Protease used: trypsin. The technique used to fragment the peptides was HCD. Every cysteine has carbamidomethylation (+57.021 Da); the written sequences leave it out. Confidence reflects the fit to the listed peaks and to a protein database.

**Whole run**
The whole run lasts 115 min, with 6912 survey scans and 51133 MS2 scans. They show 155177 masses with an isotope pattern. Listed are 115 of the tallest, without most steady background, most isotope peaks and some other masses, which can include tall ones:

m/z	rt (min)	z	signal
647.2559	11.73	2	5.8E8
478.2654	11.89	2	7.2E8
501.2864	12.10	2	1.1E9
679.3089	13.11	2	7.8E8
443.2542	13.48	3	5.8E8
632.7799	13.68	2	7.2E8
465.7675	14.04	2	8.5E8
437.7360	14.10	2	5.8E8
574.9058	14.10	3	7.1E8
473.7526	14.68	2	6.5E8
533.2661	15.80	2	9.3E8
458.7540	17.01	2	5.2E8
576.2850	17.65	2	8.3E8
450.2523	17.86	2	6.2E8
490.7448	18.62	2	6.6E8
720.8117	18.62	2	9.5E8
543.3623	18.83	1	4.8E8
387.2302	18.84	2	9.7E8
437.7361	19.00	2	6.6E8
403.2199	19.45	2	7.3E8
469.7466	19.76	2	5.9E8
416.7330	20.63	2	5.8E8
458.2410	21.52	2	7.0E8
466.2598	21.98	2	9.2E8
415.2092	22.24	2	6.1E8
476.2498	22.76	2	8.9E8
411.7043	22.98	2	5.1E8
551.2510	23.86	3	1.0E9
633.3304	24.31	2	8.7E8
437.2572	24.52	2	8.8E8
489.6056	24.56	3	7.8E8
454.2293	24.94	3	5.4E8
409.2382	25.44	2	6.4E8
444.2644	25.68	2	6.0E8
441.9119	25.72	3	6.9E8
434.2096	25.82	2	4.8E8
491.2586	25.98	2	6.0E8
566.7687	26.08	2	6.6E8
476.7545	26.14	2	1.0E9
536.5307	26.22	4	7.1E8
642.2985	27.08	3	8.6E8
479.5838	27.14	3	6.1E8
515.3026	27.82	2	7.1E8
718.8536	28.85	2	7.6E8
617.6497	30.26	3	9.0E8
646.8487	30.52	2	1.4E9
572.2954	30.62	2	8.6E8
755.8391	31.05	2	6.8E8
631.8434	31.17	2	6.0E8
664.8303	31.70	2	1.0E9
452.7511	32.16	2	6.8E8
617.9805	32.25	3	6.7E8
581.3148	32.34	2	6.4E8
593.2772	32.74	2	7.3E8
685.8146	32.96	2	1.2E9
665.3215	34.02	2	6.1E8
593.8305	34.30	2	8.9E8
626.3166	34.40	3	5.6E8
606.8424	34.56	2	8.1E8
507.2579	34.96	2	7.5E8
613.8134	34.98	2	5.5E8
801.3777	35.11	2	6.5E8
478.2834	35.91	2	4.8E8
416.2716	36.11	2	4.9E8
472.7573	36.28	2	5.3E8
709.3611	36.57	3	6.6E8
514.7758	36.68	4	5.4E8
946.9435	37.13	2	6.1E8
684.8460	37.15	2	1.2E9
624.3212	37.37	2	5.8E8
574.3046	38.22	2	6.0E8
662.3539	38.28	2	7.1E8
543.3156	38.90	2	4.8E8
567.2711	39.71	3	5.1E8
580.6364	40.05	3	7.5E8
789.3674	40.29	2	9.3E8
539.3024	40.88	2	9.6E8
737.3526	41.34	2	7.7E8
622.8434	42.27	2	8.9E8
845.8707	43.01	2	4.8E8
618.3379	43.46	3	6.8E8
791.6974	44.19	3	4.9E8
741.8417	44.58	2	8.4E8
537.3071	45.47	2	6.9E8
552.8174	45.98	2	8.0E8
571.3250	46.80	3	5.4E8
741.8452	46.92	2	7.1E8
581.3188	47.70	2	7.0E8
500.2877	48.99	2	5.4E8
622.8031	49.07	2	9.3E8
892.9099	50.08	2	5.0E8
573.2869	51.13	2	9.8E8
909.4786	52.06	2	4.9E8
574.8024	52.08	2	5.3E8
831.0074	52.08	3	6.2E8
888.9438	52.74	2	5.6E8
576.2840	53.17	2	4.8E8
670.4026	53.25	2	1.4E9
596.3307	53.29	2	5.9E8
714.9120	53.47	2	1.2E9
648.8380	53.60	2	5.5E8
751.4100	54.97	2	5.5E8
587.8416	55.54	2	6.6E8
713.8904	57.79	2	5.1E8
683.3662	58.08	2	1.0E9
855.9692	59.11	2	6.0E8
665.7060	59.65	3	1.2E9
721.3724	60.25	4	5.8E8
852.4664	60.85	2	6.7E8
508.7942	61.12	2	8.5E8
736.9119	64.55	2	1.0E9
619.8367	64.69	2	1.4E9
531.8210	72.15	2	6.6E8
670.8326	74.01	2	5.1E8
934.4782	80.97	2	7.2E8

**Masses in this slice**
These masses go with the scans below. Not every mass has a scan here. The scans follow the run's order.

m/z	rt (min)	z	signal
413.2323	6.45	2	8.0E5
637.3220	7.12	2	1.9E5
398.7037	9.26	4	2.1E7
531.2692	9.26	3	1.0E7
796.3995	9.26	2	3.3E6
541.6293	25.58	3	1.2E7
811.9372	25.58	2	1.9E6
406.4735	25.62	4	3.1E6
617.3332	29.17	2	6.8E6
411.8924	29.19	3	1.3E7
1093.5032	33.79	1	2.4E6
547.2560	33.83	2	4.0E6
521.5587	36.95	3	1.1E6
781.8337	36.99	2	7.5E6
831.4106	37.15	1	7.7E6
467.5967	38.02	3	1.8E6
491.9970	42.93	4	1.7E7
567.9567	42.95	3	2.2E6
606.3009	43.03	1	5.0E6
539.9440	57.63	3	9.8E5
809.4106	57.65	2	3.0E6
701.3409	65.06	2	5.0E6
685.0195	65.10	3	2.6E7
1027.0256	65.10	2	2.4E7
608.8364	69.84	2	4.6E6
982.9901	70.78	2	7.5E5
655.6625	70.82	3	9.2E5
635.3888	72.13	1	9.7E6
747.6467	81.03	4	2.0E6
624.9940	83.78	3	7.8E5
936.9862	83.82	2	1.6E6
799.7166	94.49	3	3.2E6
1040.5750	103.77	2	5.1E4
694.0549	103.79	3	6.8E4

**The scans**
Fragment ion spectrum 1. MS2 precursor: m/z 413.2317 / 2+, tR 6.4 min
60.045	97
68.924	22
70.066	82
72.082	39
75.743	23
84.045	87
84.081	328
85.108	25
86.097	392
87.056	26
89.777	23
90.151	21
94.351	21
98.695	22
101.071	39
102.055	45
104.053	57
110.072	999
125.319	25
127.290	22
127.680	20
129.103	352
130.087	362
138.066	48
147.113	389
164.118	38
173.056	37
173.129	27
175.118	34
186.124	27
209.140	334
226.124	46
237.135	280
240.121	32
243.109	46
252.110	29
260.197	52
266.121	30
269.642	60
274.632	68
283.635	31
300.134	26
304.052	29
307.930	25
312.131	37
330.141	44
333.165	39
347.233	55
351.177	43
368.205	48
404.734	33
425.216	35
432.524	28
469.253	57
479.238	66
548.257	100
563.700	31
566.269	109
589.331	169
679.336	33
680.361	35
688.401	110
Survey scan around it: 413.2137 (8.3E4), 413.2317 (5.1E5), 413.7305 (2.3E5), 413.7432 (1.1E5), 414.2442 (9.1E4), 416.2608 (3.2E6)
Proposed sequence: HVNQSLK [confident, 99%]
What each peak is: imm(S) at 60.045, imm(V) at 72.082, imm(Q-17) at 84.045, imm(K-17) at 84.081, imm(L/I) at 86.097, imm(N) at 87.056, imm(Q) at 101.071, imm(H) at 110.072, y1-18 at 129.103, y1-17 at 130.087, y1 at 147.113, a2 at 209.140, b2 at 237.135, b4^2+ at 240.121, internal NQ at 243.109, y2 at 260.197, b5-18^2+ at 274.632, b5^2+ at 283.635, internal NQS-18 at 312.131, internal NQS at 330.141, b3-18 at 333.165, y3 at 347.233, b3 at 351.177, b4 at 479.238, b5-18 at 548.257, b5 at 566.269, y5 at 589.331, y6 at 688.401

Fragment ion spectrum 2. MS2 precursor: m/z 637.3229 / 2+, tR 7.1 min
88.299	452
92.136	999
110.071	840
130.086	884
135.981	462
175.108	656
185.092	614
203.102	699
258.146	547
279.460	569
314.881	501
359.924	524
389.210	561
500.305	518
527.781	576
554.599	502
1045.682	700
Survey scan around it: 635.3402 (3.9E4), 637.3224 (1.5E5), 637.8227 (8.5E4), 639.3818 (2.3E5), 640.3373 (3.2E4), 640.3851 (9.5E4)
Proposed sequence: TTETHTTINQK [possible, 60%]; or other [possible, 40%]
What each peak is: imm(H) at 110.071, y1-17 at 130.086, a2 at 175.108, b2-18 at 185.092, b2 at 203.102, y2-17 at 258.146, y3 at 389.210

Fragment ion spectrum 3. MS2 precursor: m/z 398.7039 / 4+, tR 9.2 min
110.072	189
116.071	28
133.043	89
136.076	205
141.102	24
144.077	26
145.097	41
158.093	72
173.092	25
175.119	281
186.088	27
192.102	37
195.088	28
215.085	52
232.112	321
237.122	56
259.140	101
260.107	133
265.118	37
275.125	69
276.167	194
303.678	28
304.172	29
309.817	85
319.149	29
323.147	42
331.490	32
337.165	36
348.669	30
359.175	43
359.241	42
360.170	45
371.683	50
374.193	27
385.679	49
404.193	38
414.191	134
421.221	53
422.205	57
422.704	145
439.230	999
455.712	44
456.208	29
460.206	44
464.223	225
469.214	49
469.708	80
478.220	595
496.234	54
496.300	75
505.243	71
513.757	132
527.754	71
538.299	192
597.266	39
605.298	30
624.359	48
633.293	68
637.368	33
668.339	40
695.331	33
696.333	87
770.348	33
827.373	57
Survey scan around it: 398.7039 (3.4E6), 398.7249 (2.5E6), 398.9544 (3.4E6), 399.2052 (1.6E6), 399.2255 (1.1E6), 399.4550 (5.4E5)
Proposed sequence: CVVHHHGQVVYTR [confident, 99%]
What each peak is: imm(H) at 110.072, a1 at 133.043, imm(Y) at 136.076, y1-17 at 158.093, y1 at 175.119, internal GQ at 186.088, internal HG at 195.088, a2 at 232.112, internal YT-28 at 237.122, y2-17 at 259.140, b2 at 260.107, internal YT at 265.118, internal HH at 275.125, y2 at 276.167, b8^3+ at 319.149, internal HGQ at 323.147, b3 at 359.175, internal VHH at 374.193, b6^2+ at 385.679, b7^2+ at 414.191, y3-18 at 421.221, y3-17 at 422.205, y3 at 439.230, internal HHGQ at 460.206, b8-18^2+ at 469.214, b8-17^2+ at 469.708, b8^2+ at 478.220, b4 at 496.234, b9^2+ at 527.754, y4 at 538.299, a5 at 605.298, b5 at 633.293, y5 at 637.368, b6 at 770.348, b7 at 827.373

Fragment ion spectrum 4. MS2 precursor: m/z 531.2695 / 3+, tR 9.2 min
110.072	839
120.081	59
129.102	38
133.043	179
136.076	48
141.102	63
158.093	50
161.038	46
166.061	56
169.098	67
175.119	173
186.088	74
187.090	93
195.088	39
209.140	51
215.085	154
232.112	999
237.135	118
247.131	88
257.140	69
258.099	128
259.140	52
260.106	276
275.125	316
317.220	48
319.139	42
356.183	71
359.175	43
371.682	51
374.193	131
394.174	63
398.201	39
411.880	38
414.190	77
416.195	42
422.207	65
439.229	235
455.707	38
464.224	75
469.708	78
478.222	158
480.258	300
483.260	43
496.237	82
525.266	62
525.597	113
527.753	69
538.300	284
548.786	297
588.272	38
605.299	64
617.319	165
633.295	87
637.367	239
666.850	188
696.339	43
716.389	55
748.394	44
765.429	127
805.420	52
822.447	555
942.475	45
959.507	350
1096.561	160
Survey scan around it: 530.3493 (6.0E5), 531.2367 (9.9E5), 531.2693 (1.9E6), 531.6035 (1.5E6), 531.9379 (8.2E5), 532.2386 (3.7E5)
The same neutral mass as scan 3, at another charge and at about the same time. Shared peaks include scan 3's b5, b7^2+, b8^2+, b9^2+, y1, y3, y4 and y5.
Proposed sequence: CVVHHHGQVVYTR [confident, 99%]
What each peak is: imm(H) at 110.072, a1 at 133.043, imm(Y) at 136.076, y1-17 at 158.093, y1 at 175.119, internal GQ at 186.088, internal HG at 195.088, internal VH-28 at 209.140, a2 at 232.112, internal VH at 237.135, internal HH-28 at 247.131, y2-17 at 259.140, b2 at 260.106, internal HH at 275.125, b3 at 359.175, internal VHH at 374.193, y10^3+ at 411.880, b7^2+ at 414.190, y3-17 at 422.207, y3 at 439.229, b8-17^2+ at 469.708, b8^2+ at 478.222, y8^2+ at 480.258, b4 at 496.237, precursor-18^3+ at 525.266, precursor-17^3+ at 525.597, b9^2+ at 527.753, y4 at 538.300, y9^2+ at 548.786, a5 at 605.299, y10^2+ at 617.319, b5 at 633.295, y5 at 637.367, y11^2+ at 666.850, y12^2+ at 716.389, y6-17 at 748.394, y6 at 765.429, y7-17 at 805.420, y7 at 822.447, y8-17 at 942.475, y8 at 959.507, y9 at 1096.561

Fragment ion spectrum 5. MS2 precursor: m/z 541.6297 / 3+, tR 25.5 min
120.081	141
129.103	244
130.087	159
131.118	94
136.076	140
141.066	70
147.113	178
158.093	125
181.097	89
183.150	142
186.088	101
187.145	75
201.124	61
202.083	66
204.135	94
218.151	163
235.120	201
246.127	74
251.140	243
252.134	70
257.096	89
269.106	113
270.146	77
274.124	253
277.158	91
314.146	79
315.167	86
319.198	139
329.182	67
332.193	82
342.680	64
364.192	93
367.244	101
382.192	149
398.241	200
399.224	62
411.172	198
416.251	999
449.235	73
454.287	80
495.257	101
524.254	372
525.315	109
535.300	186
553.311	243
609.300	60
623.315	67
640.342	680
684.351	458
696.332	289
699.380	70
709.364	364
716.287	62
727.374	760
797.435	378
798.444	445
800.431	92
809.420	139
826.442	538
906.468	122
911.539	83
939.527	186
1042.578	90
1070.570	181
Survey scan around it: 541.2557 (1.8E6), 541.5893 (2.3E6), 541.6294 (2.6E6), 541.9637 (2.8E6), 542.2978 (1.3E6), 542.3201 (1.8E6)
Proposed sequence: RPISADSVIMHPTAK [confident, 99%]
What each peak is: y1-18 at 129.103, y1-17 at 130.087, y1 at 147.113, y2-17 at 201.124, y2 at 218.151, internal HP at 235.120, internal PTA-18 at 252.134, internal MH at 269.106, internal PTA at 270.146, y5^2+ at 277.158, y3 at 319.198, y6^2+ at 342.680, b7^2+ at 364.192, b3 at 367.244, internal IMH at 382.192, y4-18 at 398.241, y7^2+ at 399.224, y4 at 416.251, b5 at 525.315, y5-18 at 535.300, y5 at 553.311, b6-17 at 623.315, b6 at 640.342, y6 at 684.351, a7 at 699.380, b7-18 at 709.364, b7 at 727.374, y7 at 797.435, a8 at 798.444, b8-17 at 809.420, b8 at 826.442, b9 at 939.527, a10 at 1042.578, b10 at 1070.570
Probably co-isolated: NAQGEDTPLSNYQGK (3+), giving b2 at 186.088, y2 at 204.135, b3 at 314.146, y3 at 332.193, y4 at 495.257, y5 at 609.300, y6 at 696.332, b7 at 716.287, y8 at 906.468

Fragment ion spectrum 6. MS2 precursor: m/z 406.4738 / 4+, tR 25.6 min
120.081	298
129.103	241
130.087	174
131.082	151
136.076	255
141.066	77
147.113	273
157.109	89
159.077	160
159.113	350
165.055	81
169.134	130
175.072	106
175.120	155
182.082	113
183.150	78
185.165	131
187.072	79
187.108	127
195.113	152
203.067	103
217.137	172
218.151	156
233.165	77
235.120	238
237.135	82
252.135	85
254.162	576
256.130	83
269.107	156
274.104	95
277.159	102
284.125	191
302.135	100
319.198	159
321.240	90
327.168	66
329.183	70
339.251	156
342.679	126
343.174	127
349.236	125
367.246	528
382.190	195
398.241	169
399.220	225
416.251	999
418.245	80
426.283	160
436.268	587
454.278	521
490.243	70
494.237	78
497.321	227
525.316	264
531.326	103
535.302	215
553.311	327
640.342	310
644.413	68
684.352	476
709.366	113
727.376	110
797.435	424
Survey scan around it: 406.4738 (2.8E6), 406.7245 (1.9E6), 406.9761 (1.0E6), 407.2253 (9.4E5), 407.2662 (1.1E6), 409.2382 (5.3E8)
Same neutral mass as scan 5, in a different charge state and at about the same time. The peaks in common include that scan's y3, y4, y5, y5^2+, y6, y6^2+, y7 and y7^2+.
Proposed sequence: RPISADSVIMHPTAK [confident, 99%]
What each peak is: y1-18 at 129.103, y1-17 at 130.087, internal SA-28 at 131.082, internal SA-18 at 141.066, y1 at 147.113, internal SA at 159.077, internal SV-28 at 159.113, internal DS-28 at 175.072, b3-18^2+ at 175.120, internal AD at 187.072, internal SV at 187.108, internal DS at 203.067, y2 at 218.151, internal HP at 235.120, b2-17 at 237.135, b2 at 254.162, internal MH at 269.107, internal SAD at 274.104, y5^2+ at 277.159, internal DSV-18 at 284.125, internal DSV at 302.135, y3 at 319.198, a3 at 339.251, y6^2+ at 342.679, b3-18 at 349.236, b3 at 367.246, internal IMH at 382.190, y4-18 at 398.241, y7^2+ at 399.220, y4 at 416.251, a4 at 426.283, b4-18 at 436.268, b4 at 454.278, a5 at 497.321, b5 at 525.316, y5-18 at 535.302, y5 at 553.311, b6 at 640.342, y6 at 684.352, b7-18 at 709.366, b7 at 727.376, y7 at 797.435

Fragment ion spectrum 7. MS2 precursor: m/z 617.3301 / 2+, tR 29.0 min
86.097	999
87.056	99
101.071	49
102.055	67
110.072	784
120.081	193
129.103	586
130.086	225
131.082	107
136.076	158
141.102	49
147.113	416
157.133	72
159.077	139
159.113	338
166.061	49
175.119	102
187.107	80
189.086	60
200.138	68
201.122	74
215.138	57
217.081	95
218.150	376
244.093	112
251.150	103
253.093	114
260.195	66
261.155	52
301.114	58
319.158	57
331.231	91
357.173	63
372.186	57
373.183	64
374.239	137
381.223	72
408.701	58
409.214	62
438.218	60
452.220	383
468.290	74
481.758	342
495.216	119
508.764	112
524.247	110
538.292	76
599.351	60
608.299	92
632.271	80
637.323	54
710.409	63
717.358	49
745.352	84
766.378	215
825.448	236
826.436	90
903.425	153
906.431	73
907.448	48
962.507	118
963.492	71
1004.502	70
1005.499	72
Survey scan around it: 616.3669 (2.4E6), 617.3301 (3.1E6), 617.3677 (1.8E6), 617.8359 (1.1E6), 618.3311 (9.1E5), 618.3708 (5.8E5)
Proposed sequence: SALHDIEHLAK [probable, 90%]
What each peak is: imm(L/I) at 86.097, imm(E) at 102.055, imm(H) at 110.072, y1-18 at 129.103, y1-17 at 130.086, a2 at 131.082, y1 at 147.113, b2 at 159.077, y2-18 at 200.138, y2-17 at 201.122, y2 at 218.150, internal LH at 251.150, internal HD at 253.093, y3 at 331.231, a4 at 381.223, b4 at 409.214, b8^2+ at 452.220, y4 at 468.290, y8^2+ at 481.758, b9^2+ at 508.764, b5 at 524.247, y9^2+ at 538.292, b6 at 637.323, y6 at 710.409, b7 at 766.378, y7 at 825.448, b8 at 903.425, y8 at 962.507

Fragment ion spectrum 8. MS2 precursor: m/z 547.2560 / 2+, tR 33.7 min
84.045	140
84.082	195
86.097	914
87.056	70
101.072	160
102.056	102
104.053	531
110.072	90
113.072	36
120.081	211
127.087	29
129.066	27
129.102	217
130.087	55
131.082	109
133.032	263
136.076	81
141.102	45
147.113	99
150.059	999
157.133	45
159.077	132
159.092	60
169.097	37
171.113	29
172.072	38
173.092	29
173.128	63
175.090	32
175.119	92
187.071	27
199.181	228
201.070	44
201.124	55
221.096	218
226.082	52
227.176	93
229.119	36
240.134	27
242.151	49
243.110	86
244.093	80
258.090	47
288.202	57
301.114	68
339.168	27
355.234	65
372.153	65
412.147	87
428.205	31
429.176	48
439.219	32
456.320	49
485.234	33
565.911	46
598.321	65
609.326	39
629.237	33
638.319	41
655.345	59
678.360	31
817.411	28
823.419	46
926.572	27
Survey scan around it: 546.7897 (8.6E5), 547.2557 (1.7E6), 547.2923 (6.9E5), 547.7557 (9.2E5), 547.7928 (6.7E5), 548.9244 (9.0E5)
Proposed sequence: IIQNEGMSAM [confident, 99%]
What each peak is: imm(E-18) at 84.045, imm(L/I) at 86.097, imm(N) at 87.056, imm(Q) at 101.072, imm(E) at 102.056, imm(M) at 104.053, internal SA-28 at 131.082, y1 at 150.059, internal SA at 159.077, internal EG at 187.071, a2 at 199.181, y2 at 221.096, internal NE-18 at 226.082, b2 at 227.176, internal IQ at 242.151, internal QN at 243.110, internal NE at 244.093, internal NEG at 301.114, b3 at 355.234, internal QNE at 372.153, internal QNEG at 429.176, internal IQNE at 485.234, b5 at 598.321, b6-17 at 638.319, b6 at 655.345

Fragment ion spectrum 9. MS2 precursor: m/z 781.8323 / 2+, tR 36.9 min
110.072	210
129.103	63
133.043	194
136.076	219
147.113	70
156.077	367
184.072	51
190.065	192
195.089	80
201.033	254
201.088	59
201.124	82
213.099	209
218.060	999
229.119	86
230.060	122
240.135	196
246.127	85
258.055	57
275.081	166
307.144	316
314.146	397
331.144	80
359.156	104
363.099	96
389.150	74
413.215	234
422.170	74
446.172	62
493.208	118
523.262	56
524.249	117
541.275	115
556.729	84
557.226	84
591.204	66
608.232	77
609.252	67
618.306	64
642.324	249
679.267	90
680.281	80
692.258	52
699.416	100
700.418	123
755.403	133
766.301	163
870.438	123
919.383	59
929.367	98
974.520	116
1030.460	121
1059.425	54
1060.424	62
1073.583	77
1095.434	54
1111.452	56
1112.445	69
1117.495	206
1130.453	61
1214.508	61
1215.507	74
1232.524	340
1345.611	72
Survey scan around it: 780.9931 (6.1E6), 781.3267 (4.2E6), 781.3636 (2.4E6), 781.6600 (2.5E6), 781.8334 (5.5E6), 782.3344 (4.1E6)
Proposed sequence: GCIDSCDLTQVTGH [confident, 99%]
What each peak is: imm(H) at 110.072, imm(C(cam)) at 133.043, y1 at 156.077, a2 at 190.065, y2-18 at 195.089, internal VT at 201.124, y2 at 213.099, b2 at 218.060, internal ID at 229.119, y3 at 314.146, b3 at 331.144, internal DSC at 363.099, internal CID at 389.150, y4 at 413.215, b4 at 446.172, y5-18 at 523.262, y5-17 at 524.249, y5 at 541.275, y6 at 642.324, y7 at 755.403, y8 at 870.438, y9 at 1030.460, y10 at 1117.495, y11-18 at 1214.508, y11-17 at 1215.507, y11 at 1232.524, y12 at 1345.611

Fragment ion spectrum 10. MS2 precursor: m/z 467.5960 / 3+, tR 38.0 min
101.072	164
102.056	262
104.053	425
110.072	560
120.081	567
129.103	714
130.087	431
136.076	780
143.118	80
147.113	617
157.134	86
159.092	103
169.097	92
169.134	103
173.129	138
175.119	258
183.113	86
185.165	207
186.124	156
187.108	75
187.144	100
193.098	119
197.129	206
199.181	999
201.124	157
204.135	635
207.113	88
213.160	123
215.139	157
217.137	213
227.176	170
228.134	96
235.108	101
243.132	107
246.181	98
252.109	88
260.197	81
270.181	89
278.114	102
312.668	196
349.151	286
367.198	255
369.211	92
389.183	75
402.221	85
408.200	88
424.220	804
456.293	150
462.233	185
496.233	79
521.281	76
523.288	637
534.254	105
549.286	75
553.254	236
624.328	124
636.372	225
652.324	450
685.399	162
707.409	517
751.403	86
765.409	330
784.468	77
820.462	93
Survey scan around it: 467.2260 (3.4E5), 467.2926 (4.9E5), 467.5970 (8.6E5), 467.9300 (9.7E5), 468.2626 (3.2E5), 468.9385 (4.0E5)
Proposed sequence: MLNHGVLIVGYGK [confident, 99%]
What each peak is: imm(M) at 104.053, imm(H) at 110.072, y1-18 at 129.103, y1-17 at 130.087, imm(Y) at 136.076, y1 at 147.113, internal VL-28 at 185.165, y2-18 at 186.124, y2-17 at 187.108, internal LI-28 at 199.181, y2 at 204.135, internal VL at 213.160, a2 at 217.137, internal LI at 227.176, internal LN at 228.134, internal NH at 252.109, internal GVL at 270.181, internal GYG at 278.114, y3 at 367.198, internal NHGV at 408.200, y4 at 424.220, b4 at 496.233, y5 at 523.288, b5 at 553.254, a6 at 624.328, y6 at 636.372, b6 at 652.324, b7 at 765.409

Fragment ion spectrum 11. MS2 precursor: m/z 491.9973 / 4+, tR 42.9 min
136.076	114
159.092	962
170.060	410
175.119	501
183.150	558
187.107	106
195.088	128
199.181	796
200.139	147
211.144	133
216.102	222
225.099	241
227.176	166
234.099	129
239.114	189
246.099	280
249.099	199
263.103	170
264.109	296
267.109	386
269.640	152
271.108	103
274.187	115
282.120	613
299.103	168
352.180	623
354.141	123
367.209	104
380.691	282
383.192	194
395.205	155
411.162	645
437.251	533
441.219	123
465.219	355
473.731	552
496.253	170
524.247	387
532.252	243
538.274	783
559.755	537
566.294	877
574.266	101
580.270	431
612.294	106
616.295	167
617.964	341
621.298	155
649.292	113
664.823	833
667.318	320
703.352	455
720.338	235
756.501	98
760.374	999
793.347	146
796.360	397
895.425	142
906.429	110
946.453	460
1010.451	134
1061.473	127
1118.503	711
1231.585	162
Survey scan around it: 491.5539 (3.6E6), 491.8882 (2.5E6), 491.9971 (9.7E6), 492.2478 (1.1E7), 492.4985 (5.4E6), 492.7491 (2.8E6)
Proposed sequence: ILGSHEPIGDWGHEYVR [confident, 99%]
What each peak is: imm(Y) at 136.076, imm(W) at 159.092, y1 at 175.119, internal PI-28 at 183.150, internal GH at 195.088, a2 at 199.181, internal PI at 211.144, internal SH at 225.099, b2 at 227.176, internal HE-28 at 239.114, internal HE-18 at 249.099, internal GSH-18 at 264.109, internal HE at 267.109, y2 at 274.187, internal GSH at 282.120, y5^2+ at 352.180, internal SHE at 354.141, y6^2+ at 380.691, internal PIGD at 383.192, internal LGSH at 395.205, internal GSHE at 411.162, y3 at 437.251, y7-17^2+ at 465.219, y7^2+ at 473.731, y13^3+ at 532.252, y9^2+ at 559.755, y4 at 566.294, y15^3+ at 580.270, y10^2+ at 616.295, y16^3+ at 617.964, y11^2+ at 664.823, y5 at 703.352, y12-18^2+ at 720.338, y6 at 760.374, y7 at 946.453, y8 at 1061.473, y9 at 1118.503, y10 at 1231.585

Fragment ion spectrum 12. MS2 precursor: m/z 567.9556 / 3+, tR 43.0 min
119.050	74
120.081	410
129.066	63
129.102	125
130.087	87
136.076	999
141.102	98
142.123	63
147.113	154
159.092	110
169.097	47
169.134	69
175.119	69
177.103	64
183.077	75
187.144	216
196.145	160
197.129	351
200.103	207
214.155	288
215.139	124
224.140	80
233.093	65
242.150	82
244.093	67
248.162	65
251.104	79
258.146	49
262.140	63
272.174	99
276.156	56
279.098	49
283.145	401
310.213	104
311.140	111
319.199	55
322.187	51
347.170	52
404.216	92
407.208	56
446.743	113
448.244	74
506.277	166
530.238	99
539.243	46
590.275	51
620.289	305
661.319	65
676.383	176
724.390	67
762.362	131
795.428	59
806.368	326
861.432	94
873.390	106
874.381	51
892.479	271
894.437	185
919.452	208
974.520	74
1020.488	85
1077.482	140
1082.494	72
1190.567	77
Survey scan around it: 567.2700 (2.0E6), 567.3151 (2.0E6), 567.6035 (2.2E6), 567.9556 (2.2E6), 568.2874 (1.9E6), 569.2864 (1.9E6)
Proposed sequence: YDQIAHLVTAADGAEK [confident, 99%]
What each peak is: y1-18 at 129.102, y1-17 at 130.087, imm(Y) at 136.076, y1 at 147.113, internal ADG at 244.093, a2 at 251.104, y2-18 at 258.146, y2 at 276.156, b2 at 279.098, internal IAH at 322.187, y4 at 404.216, y6 at 590.275, y7 at 661.319, y8 at 762.362, y9 at 861.432, y10 at 974.520
Probably co-isolated: YFAQIGFSQQHMDK (3+), giving y2 at 262.140, b2 at 311.140, y4 at 530.238, y7 at 873.390, y9 at 1077.482, y10 at 1190.567

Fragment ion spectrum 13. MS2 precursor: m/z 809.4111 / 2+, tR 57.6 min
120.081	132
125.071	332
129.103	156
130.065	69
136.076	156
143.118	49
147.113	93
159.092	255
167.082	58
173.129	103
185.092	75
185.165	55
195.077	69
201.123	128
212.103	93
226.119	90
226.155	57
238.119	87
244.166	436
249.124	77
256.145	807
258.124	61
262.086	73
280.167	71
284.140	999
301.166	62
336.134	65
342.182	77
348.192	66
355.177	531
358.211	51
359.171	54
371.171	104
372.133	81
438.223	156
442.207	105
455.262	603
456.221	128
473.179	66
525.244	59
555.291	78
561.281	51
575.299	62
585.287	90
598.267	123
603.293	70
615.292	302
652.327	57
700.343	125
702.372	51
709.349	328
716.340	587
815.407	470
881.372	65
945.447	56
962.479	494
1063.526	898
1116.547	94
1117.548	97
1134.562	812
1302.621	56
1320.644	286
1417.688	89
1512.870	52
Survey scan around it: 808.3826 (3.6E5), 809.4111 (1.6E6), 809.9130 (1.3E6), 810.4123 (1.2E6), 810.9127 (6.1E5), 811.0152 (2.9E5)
Proposed sequence: LSPWATFVTCPNPK [confident, 99%]
What each peak is: imm(F) at 120.081, y1-18 at 129.103, y1 at 147.113, imm(W) at 159.092, internal SP-18 at 167.082, a2 at 173.129, internal SP at 185.092, b2 at 201.123, internal PN at 212.103, y2-18 at 226.155, y2 at 244.166, internal TF at 249.124, internal PW-28 at 256.145, internal WA at 258.124, internal TC at 262.086, b3-18 at 280.167, internal PW at 284.140, internal TFV at 348.192, internal PWA at 355.177, y3 at 358.211, internal WAT at 359.171, internal SPW at 371.171, internal CPN at 372.133, internal SPWA at 442.207, y4 at 455.262, internal PWAT at 456.221, internal TCPN at 473.179, b5 at 555.291, y5-17 at 598.267, internal PWATF at 603.293, y5 at 615.292, y12-18^2+ at 700.343, y12^2+ at 709.349, y6 at 716.340, y7 at 815.407, y8-17 at 945.447, y8 at 962.479, y9 at 1063.526, y10-18 at 1116.547, y10-18 isotope at 1117.548, y10 at 1134.562, y11-18 at 1302.621, y11 at 1320.644, y12 at 1417.688

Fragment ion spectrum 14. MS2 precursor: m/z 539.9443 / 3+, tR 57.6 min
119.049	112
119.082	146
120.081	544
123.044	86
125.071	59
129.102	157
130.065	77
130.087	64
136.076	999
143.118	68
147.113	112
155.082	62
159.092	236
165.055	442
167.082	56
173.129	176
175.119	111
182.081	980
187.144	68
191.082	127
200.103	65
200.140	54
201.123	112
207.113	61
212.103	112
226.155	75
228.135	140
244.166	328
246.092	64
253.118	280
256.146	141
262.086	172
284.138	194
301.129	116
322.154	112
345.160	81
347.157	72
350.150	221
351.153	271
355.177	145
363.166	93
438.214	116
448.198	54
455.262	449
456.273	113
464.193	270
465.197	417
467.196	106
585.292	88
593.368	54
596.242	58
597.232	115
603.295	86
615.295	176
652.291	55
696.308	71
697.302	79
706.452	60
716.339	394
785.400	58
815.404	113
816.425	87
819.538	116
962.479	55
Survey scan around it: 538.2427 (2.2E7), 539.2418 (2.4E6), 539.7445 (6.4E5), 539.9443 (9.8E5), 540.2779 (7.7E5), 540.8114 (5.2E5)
Same neutral mass as scan 13, in a different charge state and at about the same time. Shared peaks include scan 13's b2, y1, y2, y4, y5, y6, y7 and y8.
Proposed sequence: LSPWATFVTCPNPK [confident, 99%]
What each peak is: imm(F) at 120.081, y1-18 at 129.102, y1-17 at 130.087, y1 at 147.113, imm(W) at 159.092, a2 at 173.129, b2 at 201.123, y2-18 at 226.155, y4^2+ at 228.135, y2 at 244.166, internal PWA at 355.177, y4 at 455.262, internal PWATF at 603.295, y5 at 615.295, y6 at 716.339, b7-18 at 785.400, y7 at 815.404, y8 at 962.479

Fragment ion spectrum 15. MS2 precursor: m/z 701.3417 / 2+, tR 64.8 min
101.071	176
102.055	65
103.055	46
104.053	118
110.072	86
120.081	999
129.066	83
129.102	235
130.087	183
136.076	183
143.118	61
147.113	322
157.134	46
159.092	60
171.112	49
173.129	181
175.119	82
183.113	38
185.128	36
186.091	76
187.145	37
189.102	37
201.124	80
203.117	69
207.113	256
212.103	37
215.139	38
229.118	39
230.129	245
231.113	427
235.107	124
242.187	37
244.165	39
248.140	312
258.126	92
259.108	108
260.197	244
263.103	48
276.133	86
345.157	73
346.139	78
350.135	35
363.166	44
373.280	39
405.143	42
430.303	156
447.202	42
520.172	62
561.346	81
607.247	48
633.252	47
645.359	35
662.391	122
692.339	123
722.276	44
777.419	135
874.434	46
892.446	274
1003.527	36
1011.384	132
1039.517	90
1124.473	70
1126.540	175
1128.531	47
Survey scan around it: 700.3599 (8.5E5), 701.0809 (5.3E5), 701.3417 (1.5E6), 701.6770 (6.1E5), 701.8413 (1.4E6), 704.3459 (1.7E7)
Proposed sequence: QFSFDDTMGILK [confident, 99%]
What each peak is: a1 at 101.071, imm(M) at 104.053, imm(F) at 120.081, y1-18 at 129.102, y1-17 at 130.087, internal GI-28 at 143.118, y1 at 147.113, internal GI at 171.112, internal FS-28 at 207.113, internal FS at 235.107, y2-18 at 242.187, a2 at 248.140, b2-18 at 258.126, b2-17 at 259.108, y2 at 260.197, internal FD at 263.103, b2 at 276.133, b3-18 at 345.157, b3-17 at 346.139, internal SFD at 350.135, b3 at 363.166, y3 at 373.280, internal DTMG at 405.143, y4 at 430.303, y5 at 561.346, b5-18 at 607.247, y6-17 at 645.359, y6 at 662.391, precursor-18^2+ at 692.339, b6-18 at 722.276, y7 at 777.419, y8-18 at 874.434, y8 at 892.446, b9-18 at 1011.384, y9 at 1039.517, b10-18 at 1124.473, y10 at 1126.540

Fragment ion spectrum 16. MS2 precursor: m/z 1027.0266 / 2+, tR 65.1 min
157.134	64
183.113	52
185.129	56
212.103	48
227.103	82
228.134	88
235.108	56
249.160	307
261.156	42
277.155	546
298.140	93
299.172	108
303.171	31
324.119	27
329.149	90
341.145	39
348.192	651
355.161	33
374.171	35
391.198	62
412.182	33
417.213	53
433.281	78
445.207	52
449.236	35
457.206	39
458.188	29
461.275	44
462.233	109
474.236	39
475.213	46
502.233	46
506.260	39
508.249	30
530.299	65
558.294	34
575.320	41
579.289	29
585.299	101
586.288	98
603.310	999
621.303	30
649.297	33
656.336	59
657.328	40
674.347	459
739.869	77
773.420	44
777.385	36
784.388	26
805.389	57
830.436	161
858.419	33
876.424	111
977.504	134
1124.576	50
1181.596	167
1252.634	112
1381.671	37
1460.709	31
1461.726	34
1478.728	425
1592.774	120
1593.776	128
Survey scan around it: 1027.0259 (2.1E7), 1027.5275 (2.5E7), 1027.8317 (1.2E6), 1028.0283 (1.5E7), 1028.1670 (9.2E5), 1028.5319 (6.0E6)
Proposed sequence: LYAINPEAGFFGVAPGTSNK [confident, 98%]
What each peak is: internal AI-28 at 157.134, internal AI at 185.129, internal NP at 212.103, internal PE at 227.103, internal IN at 228.134, internal YA at 235.108, a2 at 249.160, y2 at 261.156, b2 at 277.155, internal PEA at 298.140, internal AIN at 299.172, internal NPE at 341.145, b3 at 348.192, internal PEAG at 355.161, internal NPEA at 412.182, a4 at 433.281, y4 at 449.236, internal PGTSN at 457.206, b4 at 461.275, internal YAIN at 462.233, internal PEAGF at 502.233, y5 at 506.260, b5-17 at 558.294, b5 at 575.320, y6-18 at 585.299, y6-17 at 586.288, y6 at 603.310, internal PEAGFF at 649.297, y7-18 at 656.336, y7 at 674.347, y15^2+ at 739.869, y8 at 773.420, b7-17 at 784.388, y9 at 830.436, y10 at 977.504, y11 at 1124.576, y12 at 1181.596, y13 at 1252.634, y14 at 1381.671, y15-18 at 1460.709, y15 at 1478.728, y16 at 1592.774, y16 isotope at 1593.776

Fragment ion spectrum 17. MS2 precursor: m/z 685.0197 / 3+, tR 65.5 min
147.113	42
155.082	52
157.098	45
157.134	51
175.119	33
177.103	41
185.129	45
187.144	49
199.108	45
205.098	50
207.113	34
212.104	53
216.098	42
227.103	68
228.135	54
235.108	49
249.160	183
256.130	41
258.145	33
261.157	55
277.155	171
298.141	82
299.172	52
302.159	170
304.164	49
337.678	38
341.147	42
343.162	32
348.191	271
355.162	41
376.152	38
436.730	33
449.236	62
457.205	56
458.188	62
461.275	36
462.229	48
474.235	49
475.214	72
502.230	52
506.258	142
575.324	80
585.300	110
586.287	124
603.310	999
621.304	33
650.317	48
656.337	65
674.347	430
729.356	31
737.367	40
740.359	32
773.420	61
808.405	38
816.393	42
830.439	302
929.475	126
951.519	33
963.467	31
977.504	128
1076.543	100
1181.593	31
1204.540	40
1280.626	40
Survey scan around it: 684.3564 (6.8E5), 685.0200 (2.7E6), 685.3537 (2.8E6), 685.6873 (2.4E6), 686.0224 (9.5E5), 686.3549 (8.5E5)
The same neutral mass as scan 16, at another charge and at about the same time. Shared peaks include that scan's y4, y5, y6, y7, y8, y9, y10 and y12.
Proposed sequence: LYAINPEAGFFGVAPGTSNK [confident, 99%]
What each peak is: y1 at 147.113, internal PG at 155.082, internal GV at 157.098, internal AI-28 at 157.134, internal GF-28 at 177.103, internal AI at 185.129, internal PE-28 at 199.108, internal GF at 205.098, internal YA-28 at 207.113, internal NP at 212.104, internal PE at 227.103, internal IN at 228.135, internal YA at 235.108, a2 at 249.160, internal PGT at 256.130, y2 at 261.157, b2 at 277.155, internal PEA at 298.141, internal AIN at 299.172, y6^2+ at 302.159, internal FGV at 304.164, y7^2+ at 337.678, internal NPE at 341.147, internal PGTS at 343.162, b3 at 348.191, internal PEAG at 355.162, y4 at 449.236, internal PGTSN at 457.205, b4 at 461.275, internal PEAGF at 502.230, y5 at 506.258, b5 at 575.324, y6-18 at 585.300, y6-17 at 586.287, y6 at 603.310, y7-18 at 656.337, y7 at 674.347, y8 at 773.420, y9 at 830.439, b9 at 929.475, y10 at 977.504, b10 at 1076.543, y12 at 1181.593, b12 at 1280.626

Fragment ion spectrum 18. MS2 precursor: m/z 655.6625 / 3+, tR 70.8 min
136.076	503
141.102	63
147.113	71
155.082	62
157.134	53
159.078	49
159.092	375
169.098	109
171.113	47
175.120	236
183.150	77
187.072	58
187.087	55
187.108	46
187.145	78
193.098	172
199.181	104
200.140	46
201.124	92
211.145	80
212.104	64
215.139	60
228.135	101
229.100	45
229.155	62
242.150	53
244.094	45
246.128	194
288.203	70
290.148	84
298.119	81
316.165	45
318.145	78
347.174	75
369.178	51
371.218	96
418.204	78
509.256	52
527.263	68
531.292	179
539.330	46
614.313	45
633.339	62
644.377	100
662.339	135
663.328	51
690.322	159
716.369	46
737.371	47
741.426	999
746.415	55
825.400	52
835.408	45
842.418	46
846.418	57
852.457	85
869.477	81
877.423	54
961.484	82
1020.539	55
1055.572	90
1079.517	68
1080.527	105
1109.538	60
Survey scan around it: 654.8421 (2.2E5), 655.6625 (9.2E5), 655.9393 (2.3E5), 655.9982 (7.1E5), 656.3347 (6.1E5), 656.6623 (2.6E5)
Proposed sequence: GYPAFGPGYWQPLIQDR [confident, 99%]
What each peak is: imm(Y) at 136.076, internal PA-28 at 141.102, internal GP at 155.082, imm(W) at 159.092, internal PA at 169.098, y1 at 175.120, internal PL-28 at 183.150, a2 at 193.098, internal PL at 211.145, internal GPG at 212.104, internal IQ at 242.150, internal QD at 244.094, y2 at 290.148, internal PAF at 316.165, b3 at 318.145, y6^2+ at 371.218, y3 at 418.204, internal PAFGPG at 527.263, y4 at 531.292, y5 at 644.377, b7 at 690.322, y6 at 741.426, y7-17 at 852.457, y7 at 869.477, y8 at 1055.572

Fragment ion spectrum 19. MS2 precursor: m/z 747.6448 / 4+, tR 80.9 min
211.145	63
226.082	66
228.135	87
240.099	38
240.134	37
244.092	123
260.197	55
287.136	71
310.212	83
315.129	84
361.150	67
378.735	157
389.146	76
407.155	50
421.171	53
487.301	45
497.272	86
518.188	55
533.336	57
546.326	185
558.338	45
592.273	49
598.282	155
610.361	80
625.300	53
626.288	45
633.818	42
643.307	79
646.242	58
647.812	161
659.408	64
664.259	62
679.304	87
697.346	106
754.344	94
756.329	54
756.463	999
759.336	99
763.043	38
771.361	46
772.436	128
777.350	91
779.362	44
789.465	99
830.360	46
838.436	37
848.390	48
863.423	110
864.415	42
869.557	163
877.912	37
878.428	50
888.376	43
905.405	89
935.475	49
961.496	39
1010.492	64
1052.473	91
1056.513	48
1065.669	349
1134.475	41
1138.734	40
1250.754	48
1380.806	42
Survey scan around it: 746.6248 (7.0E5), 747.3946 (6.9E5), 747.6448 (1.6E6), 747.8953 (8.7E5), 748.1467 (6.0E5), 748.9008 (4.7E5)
Proposed sequence: ENYEQIAGFVQGTVAENAPVIPISAQLK as its M+1 isotope [probable, 95%]
What each peak is: internal IP at 211.145, b2-18 at 226.082, internal VQ at 228.135, b2 at 244.092, y2 at 260.197, internal QGT at 287.136, internal PVI at 310.212, internal AEN at 315.129, y7^2+ at 378.735, b3-18 at 389.146, b3 at 407.155, internal YEQ at 421.171, internal PISAQ at 497.272, b4-18 at 518.188, y10^2+ at 533.336, y5 at 546.326, internal PISAQL at 610.361, b5-18 at 646.242, y6 at 659.408, b5 at 664.259, y7 at 756.463, b6-18 at 759.336, b6 at 777.350, b7-18 at 830.360, b7 at 848.390, y8 at 869.557, b8-17 at 888.376, b8 at 905.405, b9 at 1052.473, y10 at 1065.669, y12 at 1250.754

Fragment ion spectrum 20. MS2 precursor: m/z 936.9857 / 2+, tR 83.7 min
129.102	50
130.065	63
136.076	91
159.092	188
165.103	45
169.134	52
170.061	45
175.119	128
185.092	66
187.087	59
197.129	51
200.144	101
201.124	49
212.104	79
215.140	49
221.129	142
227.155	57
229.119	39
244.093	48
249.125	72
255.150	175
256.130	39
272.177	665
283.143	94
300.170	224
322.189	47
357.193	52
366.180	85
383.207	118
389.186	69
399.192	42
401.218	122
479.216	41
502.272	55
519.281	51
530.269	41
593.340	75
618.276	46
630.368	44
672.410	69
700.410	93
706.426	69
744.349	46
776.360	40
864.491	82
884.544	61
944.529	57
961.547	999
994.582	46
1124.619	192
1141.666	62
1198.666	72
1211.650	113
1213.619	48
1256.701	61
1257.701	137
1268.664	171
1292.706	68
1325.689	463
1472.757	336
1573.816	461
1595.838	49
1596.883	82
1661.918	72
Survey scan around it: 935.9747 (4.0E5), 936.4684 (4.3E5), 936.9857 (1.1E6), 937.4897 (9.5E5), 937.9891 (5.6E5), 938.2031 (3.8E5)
Proposed sequence: WITFGGSYPGTLSALFR [confident, 99%]
What each peak is: imm(Y) at 136.076, imm(W) at 159.092, y1 at 175.119, internal IT-18 at 197.129, internal LS at 201.124, internal IT at 215.140, internal TF-28 at 221.129, internal TF at 249.125, internal PGT at 256.130, a2 at 272.177, b2 at 300.170, y2 at 322.189, b3-18 at 383.207, b3 at 401.218, b4-18 at 530.269, y5 at 593.340, y6 at 706.426, y8 at 864.491, y9-17 at 944.529, y9 at 961.547, y10 at 1124.619, y11 at 1211.650, y12 at 1268.664, y13 at 1325.689, y14 at 1472.757, y15 at 1573.816

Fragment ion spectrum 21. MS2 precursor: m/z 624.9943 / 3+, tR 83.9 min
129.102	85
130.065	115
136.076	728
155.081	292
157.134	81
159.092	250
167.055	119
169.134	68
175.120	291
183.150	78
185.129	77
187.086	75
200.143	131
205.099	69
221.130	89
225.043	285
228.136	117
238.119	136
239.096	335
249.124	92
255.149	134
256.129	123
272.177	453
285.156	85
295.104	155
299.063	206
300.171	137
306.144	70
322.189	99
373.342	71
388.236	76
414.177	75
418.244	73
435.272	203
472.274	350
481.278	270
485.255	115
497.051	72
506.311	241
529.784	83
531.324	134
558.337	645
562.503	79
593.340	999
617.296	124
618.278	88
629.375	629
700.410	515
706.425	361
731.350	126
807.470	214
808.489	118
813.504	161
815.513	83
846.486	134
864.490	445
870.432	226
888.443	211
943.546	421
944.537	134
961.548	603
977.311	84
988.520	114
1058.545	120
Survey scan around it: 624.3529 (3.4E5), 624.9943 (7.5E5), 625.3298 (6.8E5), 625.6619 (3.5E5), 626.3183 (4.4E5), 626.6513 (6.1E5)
Same neutral mass as scan 20, in a different charge state and at about the same time. The peaks in common include scan 20's b2, y1, y2, y5, y6, y8 and y9.
Proposed sequence: WITFGGSYPGTLSALFR [confident, 99%]
What each peak is: imm(Y) at 136.076, internal PG at 155.081, internal AL-28 at 157.134, imm(W) at 159.092, y1 at 175.120, internal AL at 185.129, internal FG at 205.099, internal TF-28 at 221.130, internal PGT-18 at 238.119, internal TF at 249.124, internal PGT at 256.129, a2 at 272.177, b2 at 300.171, internal TFG at 306.144, y2 at 322.189, y3-17 at 418.244, y3 at 435.272, y9-18^2+ at 472.274, y9^2+ at 481.278, y4 at 506.311, y5 at 593.340, y6 at 706.425, b7-18 at 731.350, y7 at 807.470, y8-18 at 846.486, y8 at 864.490, y9-18 at 943.546, y9 at 961.548
Probably co-isolated: IPSFGIDGTVALAAGLNVR (3+), giving y5 at 558.337, y6 at 629.375, y7 at 700.410, b9 at 888.443

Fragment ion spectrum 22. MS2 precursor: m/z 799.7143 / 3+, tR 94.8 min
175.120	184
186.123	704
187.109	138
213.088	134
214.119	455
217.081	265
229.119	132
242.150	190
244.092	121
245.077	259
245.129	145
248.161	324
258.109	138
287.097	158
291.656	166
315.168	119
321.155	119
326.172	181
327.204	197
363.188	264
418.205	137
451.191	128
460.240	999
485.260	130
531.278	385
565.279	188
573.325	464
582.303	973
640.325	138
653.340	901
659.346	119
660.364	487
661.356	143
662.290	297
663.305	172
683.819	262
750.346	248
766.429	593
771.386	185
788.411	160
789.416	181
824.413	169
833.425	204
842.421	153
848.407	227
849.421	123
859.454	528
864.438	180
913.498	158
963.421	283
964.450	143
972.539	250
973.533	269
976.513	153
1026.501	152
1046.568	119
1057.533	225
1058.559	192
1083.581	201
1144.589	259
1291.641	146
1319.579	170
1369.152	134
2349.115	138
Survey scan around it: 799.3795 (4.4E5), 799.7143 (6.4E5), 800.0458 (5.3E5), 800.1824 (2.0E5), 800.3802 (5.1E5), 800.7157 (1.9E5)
Proposed sequence: DEFGNVISDEFSGSFLAPFYR [probable, 90%]
What each peak is: y1 at 175.120, a2 at 217.081, b2 at 245.077, y4^2+ at 291.656, y2-17 at 321.155, internal NVI at 327.204, y3 at 485.260, y4-17 at 565.279, y4 at 582.303, y5 at 653.340, b6 at 662.290, y6 at 766.429, y7 at 913.498, y9 at 1057.533, y10 at 1144.589, y11 at 1291.641

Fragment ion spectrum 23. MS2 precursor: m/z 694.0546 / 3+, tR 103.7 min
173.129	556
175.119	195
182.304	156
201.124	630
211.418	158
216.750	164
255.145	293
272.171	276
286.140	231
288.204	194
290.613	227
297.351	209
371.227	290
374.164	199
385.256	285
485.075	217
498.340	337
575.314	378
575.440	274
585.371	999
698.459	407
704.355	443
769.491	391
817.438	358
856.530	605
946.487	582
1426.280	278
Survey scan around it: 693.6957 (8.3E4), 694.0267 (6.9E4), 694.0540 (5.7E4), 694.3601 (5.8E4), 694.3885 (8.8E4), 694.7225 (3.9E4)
Proposed sequence: LGDIDLFSYSLSALSLLPR [probable, 90%]
What each peak is: internal SL-28 at 173.129, y1 at 175.119, internal SL at 201.124, y2-17 at 255.145, y2 at 272.171, b3 at 286.140, y3 at 385.256, y4 at 498.340, y5 at 585.371, y6 at 698.459, y7 at 769.491, y8 at 856.530

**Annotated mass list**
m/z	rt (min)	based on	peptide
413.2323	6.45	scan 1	HVNQSLK
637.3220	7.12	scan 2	TTETHTTINQK (uncertain)
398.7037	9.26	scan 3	CVVHHHGQVVYTR
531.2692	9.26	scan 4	CVVHHHGQVVYTR
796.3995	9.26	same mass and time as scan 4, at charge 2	CVVHHHGQVVYTR
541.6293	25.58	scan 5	RPISADSVIMHPTAK
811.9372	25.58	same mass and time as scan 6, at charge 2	RPISADSVIMHPTAK
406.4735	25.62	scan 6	RPISADSVIMHPTAK
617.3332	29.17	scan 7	SALHDIEHLAK
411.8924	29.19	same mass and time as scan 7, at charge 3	SALHDIEHLAK
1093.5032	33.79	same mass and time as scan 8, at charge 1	IIQNEGMSAM
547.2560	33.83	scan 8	IIQNEGMSAM
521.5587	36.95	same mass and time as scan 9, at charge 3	GCIDSCDLTQVTGH
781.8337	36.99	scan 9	GCIDSCDLTQVTGH
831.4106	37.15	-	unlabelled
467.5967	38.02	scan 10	MLNHGVLIVGYGK
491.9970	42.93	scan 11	ILGSHEPIGDWGHEYVR
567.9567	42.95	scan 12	YDQIAHLVTAADGAEK
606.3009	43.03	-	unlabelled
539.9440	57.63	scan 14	LSPWATFVTCPNPK
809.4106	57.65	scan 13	LSPWATFVTCPNPK
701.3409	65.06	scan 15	QFSFDDTMGILK
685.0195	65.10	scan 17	LYAINPEAGFFGVAPGTSNK
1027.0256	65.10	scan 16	LYAINPEAGFFGVAPGTSNK
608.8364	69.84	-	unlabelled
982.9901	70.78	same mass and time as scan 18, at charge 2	GYPAFGPGYWQPLIQDR
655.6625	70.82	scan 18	GYPAFGPGYWQPLIQDR
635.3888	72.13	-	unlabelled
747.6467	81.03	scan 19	ENYEQIAGFVQGTVAENAPVIPISAQLK as its M+1 isotope
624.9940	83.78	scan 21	WITFGGSYPGTLSALFR
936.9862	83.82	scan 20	WITFGGSYPGTLSALFR
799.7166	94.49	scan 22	DEFGNVISDEFSGSFLAPFYR
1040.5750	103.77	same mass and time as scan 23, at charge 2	LGDIDLFSYSLSALSLLPR
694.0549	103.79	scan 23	LGDIDLFSYSLSALSLLPR